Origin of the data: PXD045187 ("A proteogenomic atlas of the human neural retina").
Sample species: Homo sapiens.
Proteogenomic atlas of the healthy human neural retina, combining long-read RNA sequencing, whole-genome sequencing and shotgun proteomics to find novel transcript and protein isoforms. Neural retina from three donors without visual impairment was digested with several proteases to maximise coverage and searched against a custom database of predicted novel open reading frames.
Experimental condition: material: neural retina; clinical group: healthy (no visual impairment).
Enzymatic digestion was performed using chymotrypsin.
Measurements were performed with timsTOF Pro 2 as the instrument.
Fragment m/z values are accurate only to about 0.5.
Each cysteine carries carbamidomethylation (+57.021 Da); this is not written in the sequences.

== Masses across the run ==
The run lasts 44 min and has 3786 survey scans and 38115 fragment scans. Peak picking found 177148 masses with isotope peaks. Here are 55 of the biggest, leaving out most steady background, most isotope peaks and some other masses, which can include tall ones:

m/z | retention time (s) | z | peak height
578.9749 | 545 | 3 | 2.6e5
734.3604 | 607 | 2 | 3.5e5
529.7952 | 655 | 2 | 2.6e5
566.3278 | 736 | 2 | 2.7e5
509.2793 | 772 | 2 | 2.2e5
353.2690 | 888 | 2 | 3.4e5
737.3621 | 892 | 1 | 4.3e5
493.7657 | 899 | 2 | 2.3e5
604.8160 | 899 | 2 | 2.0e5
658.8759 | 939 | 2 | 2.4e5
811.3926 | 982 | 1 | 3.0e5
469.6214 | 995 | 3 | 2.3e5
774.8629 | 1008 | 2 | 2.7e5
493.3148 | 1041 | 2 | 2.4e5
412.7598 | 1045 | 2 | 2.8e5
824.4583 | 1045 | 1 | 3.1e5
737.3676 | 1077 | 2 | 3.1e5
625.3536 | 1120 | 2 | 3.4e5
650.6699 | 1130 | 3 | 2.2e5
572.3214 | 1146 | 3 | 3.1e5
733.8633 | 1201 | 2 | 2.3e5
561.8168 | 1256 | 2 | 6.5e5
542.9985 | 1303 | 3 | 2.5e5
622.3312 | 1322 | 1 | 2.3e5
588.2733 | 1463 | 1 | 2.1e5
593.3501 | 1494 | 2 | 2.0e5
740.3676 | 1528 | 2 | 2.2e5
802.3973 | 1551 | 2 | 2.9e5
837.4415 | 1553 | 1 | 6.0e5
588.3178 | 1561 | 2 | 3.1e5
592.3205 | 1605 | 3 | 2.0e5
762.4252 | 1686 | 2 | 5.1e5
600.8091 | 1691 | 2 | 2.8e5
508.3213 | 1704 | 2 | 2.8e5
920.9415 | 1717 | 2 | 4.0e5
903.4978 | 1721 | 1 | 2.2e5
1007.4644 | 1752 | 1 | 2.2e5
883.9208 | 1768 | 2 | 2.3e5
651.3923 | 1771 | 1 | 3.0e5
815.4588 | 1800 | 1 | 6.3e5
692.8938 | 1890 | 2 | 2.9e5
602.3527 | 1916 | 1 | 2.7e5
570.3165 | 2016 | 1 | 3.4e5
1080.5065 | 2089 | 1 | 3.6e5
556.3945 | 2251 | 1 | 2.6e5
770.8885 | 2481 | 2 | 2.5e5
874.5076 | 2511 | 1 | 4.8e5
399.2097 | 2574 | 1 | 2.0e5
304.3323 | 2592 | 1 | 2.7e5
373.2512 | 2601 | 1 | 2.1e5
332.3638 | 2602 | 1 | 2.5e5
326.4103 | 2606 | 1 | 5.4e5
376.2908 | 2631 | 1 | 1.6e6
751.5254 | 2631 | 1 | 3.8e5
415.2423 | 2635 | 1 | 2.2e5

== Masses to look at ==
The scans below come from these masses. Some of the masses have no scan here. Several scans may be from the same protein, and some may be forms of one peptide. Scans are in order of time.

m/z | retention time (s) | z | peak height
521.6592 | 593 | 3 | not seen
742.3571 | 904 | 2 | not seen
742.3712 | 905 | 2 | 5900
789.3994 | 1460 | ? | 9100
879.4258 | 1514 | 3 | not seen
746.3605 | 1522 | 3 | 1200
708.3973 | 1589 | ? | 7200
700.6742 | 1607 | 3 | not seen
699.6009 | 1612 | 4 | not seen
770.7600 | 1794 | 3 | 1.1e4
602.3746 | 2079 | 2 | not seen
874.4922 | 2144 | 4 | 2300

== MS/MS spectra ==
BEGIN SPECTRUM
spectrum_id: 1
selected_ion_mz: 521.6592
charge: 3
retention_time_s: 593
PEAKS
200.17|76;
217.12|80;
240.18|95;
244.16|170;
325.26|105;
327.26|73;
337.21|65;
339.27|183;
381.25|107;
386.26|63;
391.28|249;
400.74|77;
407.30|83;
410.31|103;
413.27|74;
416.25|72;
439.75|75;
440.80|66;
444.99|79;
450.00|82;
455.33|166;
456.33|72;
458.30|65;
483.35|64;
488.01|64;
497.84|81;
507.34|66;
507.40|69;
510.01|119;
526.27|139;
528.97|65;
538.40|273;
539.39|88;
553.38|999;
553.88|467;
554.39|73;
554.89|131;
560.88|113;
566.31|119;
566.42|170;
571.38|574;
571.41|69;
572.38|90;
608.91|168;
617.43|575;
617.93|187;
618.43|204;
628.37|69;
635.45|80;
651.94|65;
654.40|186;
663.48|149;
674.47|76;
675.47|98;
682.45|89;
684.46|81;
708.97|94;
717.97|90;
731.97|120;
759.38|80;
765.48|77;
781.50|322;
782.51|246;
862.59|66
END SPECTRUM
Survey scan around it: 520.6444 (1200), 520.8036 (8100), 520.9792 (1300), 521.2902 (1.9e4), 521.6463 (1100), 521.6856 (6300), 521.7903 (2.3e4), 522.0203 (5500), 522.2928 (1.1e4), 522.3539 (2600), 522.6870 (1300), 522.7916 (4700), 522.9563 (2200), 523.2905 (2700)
First choice: TDIKPVKPIKAKPQ
Certainty: 0.99
Peak labels: [(244.16, "y2"), (571.38, "y5"), (684.46, "y6"), (781.50, "y7"), (391.28, "y7^2+"), (455.33, "y8^2+"), (617.43, "y11^2+"), (450.00, "y12^3+"), (217.12, "b2"), (458.30, "b4"), (654.40, "b6"), (560.88, "b10^2+"), (708.97, "b13^2+"), (765.48, "b7-NH3"), (553.38, "y10^2+ or y5-H2O")]

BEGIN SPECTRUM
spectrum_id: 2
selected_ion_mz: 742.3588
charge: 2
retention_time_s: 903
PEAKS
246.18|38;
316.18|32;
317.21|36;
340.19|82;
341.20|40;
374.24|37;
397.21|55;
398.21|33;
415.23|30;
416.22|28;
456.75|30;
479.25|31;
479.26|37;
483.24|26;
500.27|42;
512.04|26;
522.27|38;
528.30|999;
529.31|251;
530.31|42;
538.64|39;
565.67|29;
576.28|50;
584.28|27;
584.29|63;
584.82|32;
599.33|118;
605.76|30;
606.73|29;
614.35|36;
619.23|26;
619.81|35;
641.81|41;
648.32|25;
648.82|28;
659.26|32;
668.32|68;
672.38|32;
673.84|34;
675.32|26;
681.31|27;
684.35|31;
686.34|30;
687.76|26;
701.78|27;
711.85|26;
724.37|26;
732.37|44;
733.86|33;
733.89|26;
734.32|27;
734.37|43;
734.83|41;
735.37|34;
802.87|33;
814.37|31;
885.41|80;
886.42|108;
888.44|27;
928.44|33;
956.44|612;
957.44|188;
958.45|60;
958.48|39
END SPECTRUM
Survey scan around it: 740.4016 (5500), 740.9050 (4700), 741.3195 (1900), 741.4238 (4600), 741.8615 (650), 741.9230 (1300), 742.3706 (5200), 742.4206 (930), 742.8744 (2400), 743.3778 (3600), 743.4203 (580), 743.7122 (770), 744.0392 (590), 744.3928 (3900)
First choice: AEAREQEAAPGGAGGL
Certainty: 0.99
Peak labels: [(246.18, "y3"), (317.21, "y4"), (374.24, "y5"), (528.30, "y7"), (599.33, "y8"), (814.37, "b7"), (885.41, "b8"), (956.44, "b9"), (668.32, "b6-NH3"), (957.44, "b9 isotope")]

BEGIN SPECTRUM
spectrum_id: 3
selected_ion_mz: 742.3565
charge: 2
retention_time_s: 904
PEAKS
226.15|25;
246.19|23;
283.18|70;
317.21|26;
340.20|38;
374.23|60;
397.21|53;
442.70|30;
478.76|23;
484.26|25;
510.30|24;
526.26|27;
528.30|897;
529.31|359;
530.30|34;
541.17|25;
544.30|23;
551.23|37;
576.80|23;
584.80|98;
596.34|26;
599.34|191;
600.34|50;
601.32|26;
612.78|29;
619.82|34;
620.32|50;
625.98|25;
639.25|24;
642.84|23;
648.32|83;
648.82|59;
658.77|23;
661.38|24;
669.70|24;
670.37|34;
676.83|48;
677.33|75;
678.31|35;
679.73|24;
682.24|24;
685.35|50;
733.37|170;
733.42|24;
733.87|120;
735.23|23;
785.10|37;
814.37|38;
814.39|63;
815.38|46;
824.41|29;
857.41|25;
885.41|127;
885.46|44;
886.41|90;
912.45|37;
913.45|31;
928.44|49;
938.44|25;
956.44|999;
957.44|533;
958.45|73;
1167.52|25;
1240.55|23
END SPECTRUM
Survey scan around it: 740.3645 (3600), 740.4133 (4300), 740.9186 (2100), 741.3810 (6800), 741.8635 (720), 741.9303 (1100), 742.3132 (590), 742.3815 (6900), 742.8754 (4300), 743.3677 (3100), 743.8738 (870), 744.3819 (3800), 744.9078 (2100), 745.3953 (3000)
Same precursor as scan 2 and at about the same time. Shared peaks include that scan's b7, b8, b9, y3, y4, y5, y7 and y8.
First choice: AEAREQEAAPGGAGGL
Certainty: 0.99
Peak labels: [(246.19, "y3"), (317.21, "y4"), (374.23, "y5"), (528.30, "y7"), (599.34, "y8"), (670.37, "y9"), (685.35, "b6"), (814.39, "b7"), (885.41, "b8"), (956.44, "b9"), (1167.52, "b12"), (648.32, "b14^2+"), (510.30, "y7-H2O"), (938.44, "b9-H2O"), (857.41, "a8"), (928.44, "a9"), (733.37, "precursor-H2O^2+"), (529.31, "y7 isotope"), (600.34, "y8 isotope"), (957.44, "b9 isotope")]

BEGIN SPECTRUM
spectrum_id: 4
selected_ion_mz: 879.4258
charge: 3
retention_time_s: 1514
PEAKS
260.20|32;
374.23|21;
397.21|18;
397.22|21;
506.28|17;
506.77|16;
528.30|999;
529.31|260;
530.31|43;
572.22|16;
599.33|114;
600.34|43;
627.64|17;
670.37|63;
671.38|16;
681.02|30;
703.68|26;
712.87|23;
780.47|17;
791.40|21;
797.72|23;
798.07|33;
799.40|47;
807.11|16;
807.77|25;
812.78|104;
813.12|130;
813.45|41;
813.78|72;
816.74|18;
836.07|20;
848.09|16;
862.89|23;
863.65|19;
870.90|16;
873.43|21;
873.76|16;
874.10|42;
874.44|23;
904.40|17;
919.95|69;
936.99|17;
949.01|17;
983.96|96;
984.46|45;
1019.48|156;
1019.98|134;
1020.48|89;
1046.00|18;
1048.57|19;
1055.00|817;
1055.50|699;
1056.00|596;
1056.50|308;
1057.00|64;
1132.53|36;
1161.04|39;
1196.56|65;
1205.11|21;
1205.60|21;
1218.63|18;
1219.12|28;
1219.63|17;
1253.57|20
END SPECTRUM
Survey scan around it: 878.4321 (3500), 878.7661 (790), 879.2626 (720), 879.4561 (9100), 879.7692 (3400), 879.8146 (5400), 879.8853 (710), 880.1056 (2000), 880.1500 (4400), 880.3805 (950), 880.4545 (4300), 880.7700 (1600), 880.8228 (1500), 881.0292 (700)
Compared with scan 2, this peptide measures about 1152.55 Da heavier. Recurring here: scan 2's y5, y7 and y8.
First choice: SQERWPVQAAAEAREQEAAPGGAGGL
Certainty: 0.90
Peak labels: [(374.23, "y5"), (528.30, "y7"), (599.33, "y8"), (670.37, "y9"), (799.40, "y10"), (1056.50, "y12"), (813.12, "y18^2+"), (712.87, "b13^2+"), (983.96, "b17^2+"), (1019.48, "b18^2+"), (1055.00, "b19^2+"), (529.31, "y7 isotope"), (600.34, "y8 isotope"), (671.38, "y9 isotope")]

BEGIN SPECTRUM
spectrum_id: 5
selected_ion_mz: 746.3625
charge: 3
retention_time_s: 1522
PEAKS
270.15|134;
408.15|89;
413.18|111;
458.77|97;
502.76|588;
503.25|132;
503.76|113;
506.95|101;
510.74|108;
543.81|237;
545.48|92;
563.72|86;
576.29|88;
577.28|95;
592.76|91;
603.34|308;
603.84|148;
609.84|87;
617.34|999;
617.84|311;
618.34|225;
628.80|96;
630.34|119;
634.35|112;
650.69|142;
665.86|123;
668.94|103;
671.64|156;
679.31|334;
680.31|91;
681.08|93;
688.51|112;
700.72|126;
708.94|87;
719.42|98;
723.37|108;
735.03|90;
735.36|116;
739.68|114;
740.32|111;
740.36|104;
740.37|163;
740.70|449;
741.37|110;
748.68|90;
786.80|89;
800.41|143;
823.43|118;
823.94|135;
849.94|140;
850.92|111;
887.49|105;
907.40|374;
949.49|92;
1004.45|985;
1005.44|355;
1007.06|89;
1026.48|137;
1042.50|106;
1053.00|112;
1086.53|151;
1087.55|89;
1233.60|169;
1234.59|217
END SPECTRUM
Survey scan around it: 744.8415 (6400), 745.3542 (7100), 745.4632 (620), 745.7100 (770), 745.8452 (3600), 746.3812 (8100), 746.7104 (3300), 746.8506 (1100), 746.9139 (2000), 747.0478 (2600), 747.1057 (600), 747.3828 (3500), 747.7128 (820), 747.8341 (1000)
First choice: KLRFPAEDEFPDLSAHNNH
Certainty: 0.90
Peak labels: [(270.15, "y2"), (679.31, "y6"), (907.40, "y8"), (1004.45, "y9"), (502.76, "y9^2+"), (576.29, "y10^2+"), (545.48, "b4"), (1086.53, "b9"), (543.81, "b9^2+"), (1233.60, "b10"), (617.34, "b10^2+"), (665.86, "b11^2+"), (723.37, "b12^2+"), (823.43, "b14^2+"), (849.94, "b15-H2O^2+"), (740.70, "precursor-H2O^3+"), (680.31, "y6 isotope"), (1005.44, "y9 isotope"), (1087.55, "b9 isotope")]

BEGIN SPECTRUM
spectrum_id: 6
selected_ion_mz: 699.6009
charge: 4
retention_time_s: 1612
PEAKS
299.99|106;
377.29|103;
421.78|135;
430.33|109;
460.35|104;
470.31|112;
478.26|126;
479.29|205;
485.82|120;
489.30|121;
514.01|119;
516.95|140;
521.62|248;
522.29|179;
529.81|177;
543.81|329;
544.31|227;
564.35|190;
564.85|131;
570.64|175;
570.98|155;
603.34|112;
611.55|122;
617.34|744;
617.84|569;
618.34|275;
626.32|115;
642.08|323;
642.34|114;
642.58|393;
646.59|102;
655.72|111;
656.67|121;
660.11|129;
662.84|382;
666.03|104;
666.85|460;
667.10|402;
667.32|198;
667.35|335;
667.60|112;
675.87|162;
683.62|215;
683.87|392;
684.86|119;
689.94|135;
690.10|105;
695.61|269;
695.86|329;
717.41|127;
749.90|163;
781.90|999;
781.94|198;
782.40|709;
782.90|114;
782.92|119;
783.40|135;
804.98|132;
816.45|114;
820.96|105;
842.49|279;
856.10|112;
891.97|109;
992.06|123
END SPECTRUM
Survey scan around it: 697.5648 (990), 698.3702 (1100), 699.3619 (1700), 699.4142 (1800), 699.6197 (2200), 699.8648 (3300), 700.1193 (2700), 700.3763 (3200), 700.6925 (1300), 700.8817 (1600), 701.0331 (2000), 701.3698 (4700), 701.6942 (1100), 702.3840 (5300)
Relative to scan 5, this peptide measures about 558.31 Da heavier. Shared peaks include that scan's b9^2+, b10^2+ and b11^2+. Moved by the same mass, divided by the ion's charge: that scan's y9^2+ to 781.90 (y14^2+ here).
First choice: KLRFPAEDEFPDLSAHNNHM[+15.9949]AKVL
Certainty: 0.90
Peak labels: [(430.33, "y4"), (675.87, "y12^2+"), (781.90, "y14^2+"), (642.58, "b5"), (842.49, "b7"), (421.78, "b7^2+"), (479.29, "b8^2+"), (543.81, "b9^2+"), (617.34, "b10^2+"), (666.03, "b11^2+")]

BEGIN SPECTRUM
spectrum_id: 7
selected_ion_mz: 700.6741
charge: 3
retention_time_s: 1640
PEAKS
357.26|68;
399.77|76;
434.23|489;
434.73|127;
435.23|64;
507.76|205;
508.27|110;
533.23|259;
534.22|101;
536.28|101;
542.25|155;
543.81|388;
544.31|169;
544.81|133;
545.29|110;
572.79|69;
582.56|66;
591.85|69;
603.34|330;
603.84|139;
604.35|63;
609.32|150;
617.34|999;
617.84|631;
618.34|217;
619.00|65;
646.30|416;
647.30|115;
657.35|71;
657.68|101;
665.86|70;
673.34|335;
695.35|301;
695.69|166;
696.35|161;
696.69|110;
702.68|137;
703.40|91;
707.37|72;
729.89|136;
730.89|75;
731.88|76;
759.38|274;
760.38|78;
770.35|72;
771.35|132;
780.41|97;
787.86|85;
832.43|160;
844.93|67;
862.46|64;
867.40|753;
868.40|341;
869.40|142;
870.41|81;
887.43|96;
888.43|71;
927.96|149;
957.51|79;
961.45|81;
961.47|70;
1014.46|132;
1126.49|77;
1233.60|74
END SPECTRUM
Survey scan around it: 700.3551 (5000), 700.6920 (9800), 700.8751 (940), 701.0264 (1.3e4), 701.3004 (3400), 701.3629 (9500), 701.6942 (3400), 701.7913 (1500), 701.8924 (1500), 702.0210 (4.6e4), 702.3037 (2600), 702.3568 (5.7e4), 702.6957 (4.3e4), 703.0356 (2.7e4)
Compared with scan 5, the neutral mass is about 137.07 Da lighter. The peaks in common include scan 5's b9^2+, b10, b10^2+ and b11^2+. Shifted by that mass, divided by the ion's charge: scan 5's y6 to 542.25 (y5 here), y8 to 770.35 (y7 here), y9 to 867.40 (y8 here), y9^2+ to 434.23 (y8^2+ here), y10^2+ to 507.76 (y9^2+ here).
First choice: KLRFPAEDEFPDLSAHNN
Certainty: 0.99
Peak labels: [(542.25, "y5"), (770.35, "y7"), (867.40, "y8"), (434.23, "y8^2+"), (1014.46, "y9"), (507.76, "y9^2+"), (729.89, "y13^2+"), (957.51, "b8"), (543.81, "b9^2+"), (1233.60, "b10"), (617.34, "b10^2+"), (665.86, "b11^2+"), (927.96, "b16^2+"), (1126.49, "y10-NH3"), (868.40, "y8 isotope")]

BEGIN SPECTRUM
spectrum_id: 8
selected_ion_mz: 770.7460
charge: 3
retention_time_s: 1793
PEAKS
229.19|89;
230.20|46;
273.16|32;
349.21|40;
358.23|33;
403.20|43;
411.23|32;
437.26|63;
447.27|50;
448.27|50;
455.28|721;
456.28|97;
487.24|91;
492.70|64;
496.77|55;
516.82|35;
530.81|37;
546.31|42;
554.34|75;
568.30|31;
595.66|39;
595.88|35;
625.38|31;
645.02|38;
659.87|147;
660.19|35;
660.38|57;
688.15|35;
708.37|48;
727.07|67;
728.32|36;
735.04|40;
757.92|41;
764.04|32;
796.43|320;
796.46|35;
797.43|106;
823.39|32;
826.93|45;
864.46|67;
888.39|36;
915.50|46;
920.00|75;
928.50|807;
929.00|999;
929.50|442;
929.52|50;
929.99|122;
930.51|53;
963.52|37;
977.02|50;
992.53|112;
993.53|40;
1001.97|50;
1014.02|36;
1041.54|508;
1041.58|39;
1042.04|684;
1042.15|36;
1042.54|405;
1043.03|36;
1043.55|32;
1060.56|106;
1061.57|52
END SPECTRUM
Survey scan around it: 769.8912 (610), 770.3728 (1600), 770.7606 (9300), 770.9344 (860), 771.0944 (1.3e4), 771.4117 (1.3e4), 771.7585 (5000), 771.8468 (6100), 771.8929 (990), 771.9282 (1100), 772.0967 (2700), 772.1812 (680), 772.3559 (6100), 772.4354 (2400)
First choice: KDQDPLVPVPAKDQGPAVPEPL
Certainty: 0.99
Peak labels: [(229.19, "y2"), (358.23, "y3"), (455.28, "y4"), (554.34, "y5"), (625.38, "y6"), (659.87, "y13^2+"), (487.24, "b4"), (349.21, "b6^2+"), (796.43, "b7"), (447.27, "b8^2+"), (992.53, "b9"), (645.02, "b12^2+"), (928.50, "b18^2+"), (977.02, "b19^2+"), (1042.04, "b20^2+"), (437.26, "y4-H2O"), (456.28, "y4 isotope"), (993.53, "b9 isotope")]

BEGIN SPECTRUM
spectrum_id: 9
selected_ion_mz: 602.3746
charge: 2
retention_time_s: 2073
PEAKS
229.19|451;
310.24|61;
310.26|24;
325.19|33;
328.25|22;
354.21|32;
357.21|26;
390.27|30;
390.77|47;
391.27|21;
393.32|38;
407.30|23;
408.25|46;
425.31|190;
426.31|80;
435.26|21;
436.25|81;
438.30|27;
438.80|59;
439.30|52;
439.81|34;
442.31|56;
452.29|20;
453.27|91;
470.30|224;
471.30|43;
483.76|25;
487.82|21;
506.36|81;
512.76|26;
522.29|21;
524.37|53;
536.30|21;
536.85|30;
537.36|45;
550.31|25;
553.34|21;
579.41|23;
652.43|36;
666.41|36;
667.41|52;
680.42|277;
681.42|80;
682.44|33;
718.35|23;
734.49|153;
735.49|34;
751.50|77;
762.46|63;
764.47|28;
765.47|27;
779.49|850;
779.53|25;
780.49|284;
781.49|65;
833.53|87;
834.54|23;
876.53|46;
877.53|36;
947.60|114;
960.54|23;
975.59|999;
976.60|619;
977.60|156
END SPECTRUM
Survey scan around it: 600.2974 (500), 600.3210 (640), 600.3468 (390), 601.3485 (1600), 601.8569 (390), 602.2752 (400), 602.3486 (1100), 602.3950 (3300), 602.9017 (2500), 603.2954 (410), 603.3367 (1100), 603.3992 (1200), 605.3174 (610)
First choice: KNQVPIVPVPL
Certainty: 0.99
Peak labels: [(229.19, "y2"), (328.25, "y3"), (425.31, "y4"), (524.37, "y5"), (734.49, "y7"), (833.53, "y8"), (470.30, "b4"), (680.42, "b6"), (779.49, "b7"), (876.53, "b8"), (975.59, "b9"), (310.24, "y3-H2O"), (407.30, "y4-H2O"), (506.36, "y5-H2O"), (354.21, "b3-NH3"), (452.29, "b4-H2O"), (453.27, "b4-NH3"), (550.31, "b5-NH3"), (762.46, "b7-NH3"), (442.31, "a4"), (652.43, "a6"), (751.50, "a7"), (947.60, "a9"), (471.30, "b4 isotope"), (681.42, "b6 isotope"), (735.49, "y7 isotope"), (834.54, "y8 isotope"), (976.60, "b9 isotope")]

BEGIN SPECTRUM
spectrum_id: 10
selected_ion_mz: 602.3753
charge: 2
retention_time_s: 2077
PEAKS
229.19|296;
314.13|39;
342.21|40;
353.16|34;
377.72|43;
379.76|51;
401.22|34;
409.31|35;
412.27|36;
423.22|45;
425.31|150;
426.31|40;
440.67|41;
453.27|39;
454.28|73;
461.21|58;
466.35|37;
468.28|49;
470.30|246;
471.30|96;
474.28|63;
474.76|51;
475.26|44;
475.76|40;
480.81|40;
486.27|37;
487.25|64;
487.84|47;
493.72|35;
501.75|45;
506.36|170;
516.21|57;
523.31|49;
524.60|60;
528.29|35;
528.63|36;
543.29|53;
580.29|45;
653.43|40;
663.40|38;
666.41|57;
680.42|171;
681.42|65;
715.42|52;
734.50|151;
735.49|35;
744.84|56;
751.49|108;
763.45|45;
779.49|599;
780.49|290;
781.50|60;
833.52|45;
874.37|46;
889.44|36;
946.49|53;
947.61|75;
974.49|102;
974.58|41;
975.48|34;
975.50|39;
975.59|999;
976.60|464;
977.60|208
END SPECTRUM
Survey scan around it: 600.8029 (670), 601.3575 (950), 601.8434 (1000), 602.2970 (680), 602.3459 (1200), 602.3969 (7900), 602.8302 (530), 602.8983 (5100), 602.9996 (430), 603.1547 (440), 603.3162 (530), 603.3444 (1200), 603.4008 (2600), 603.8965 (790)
Same precursor as scan 9 and at about the same time. The peaks in common include scan 9's b4, b6, b7, b9, y2, y4, y7 and y8.
First choice: KNQVPIVPVPL
Certainty: 0.99
Peak labels: [(229.19, "y2"), (425.31, "y4"), (734.50, "y7"), (833.52, "y8"), (470.30, "b4"), (680.42, "b6"), (779.49, "b7"), (975.59, "b9"), (506.36, "y5-H2O"), (353.16, "b3-H2O"), (453.27, "b4-NH3"), (663.40, "b6-NH3"), (751.49, "a7"), (947.61, "a9"), (426.31, "y4 isotope"), (471.30, "b4 isotope"), (681.42, "b6 isotope"), (735.49, "y7 isotope"), (780.49, "b7 isotope"), (976.60, "b9 isotope")]

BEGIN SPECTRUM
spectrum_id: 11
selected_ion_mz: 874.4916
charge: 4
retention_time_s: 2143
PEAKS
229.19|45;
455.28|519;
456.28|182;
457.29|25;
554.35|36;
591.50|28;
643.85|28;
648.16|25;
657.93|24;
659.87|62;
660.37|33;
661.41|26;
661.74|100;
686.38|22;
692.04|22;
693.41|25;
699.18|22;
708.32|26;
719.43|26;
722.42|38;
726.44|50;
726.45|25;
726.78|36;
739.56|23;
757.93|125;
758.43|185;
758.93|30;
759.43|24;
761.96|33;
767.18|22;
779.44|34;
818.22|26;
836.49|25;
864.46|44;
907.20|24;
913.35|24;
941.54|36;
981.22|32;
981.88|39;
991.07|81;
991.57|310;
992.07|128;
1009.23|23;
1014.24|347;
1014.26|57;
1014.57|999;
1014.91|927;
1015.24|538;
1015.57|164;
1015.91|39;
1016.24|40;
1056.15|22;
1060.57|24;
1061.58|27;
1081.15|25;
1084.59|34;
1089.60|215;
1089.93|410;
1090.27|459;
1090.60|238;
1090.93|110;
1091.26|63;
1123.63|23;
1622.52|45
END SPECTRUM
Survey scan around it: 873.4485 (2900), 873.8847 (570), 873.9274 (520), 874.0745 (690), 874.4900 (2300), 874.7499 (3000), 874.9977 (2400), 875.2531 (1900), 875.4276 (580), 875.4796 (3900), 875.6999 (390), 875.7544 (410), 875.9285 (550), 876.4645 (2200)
Compared with scan 8, this peptide measures about 1184.72 Da heavier. The peaks in common include scan 8's y2, y4, y5 and y13^2+. Moved by the same mass, divided by the ion's charge: that scan's b6^2+ to 941.54 (b17^2+ here).
First choice: KNQVPIVPVPLKDQDPLVPVPAKDQGPAVPEPL
Certainty: 0.99
Peak labels: [(229.19, "y2"), (455.28, "y4"), (554.35, "y5"), (722.42, "y7"), (659.87, "y13^2+"), (757.93, "y15^2+"), (836.49, "b15^2+"), (941.54, "b17^2+"), (991.57, "b18^2+"), (1014.57, "b29^3+"), (1089.60, "b20^2+ or b31^3+"), (456.28, "y4 isotope")]

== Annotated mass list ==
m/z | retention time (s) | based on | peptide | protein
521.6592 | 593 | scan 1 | TDIKPVKPIKAKPQ | MAP6
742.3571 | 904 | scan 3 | AEAREQEAAPGGAGGL | MAP6
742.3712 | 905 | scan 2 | AEAREQEAAPGGAGGL | MAP6
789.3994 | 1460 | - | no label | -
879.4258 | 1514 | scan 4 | SQERWPVQAAAEAREQEAAPGGAGGL | MAP6
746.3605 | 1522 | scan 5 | KLRFPAEDEFPDLSAHNNH | CKB
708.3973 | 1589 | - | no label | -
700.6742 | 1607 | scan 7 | KLRFPAEDEFPDLSAHNN | CKB
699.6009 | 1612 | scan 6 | KLRFPAEDEFPDLSAHNNHM[+15.9949]AKVL | CKB
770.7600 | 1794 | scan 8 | KDQDPLVPVPAKDQGPAVPEPL | MAP6
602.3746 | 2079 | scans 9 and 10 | KNQVPIVPVPL | MAP6
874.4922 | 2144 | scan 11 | KNQVPIVPVPLKDQDPLVPVPAKDQGPAVPEPL | MAP6

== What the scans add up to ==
- Scans 1, 2, 3, 4, 8, 9, 10 and 11: 6 peptides of Microtubule-associated protein 6 (MAP6, Q96JE9). These scans cover residues 200-225, 309-322 and 747-779 of its 813 residues.
- Scans 5, 6 and 7: 3 peptides of Creatine kinase B-type (CKB, P12277). These scans cover residues 11-34 of its 381 residues.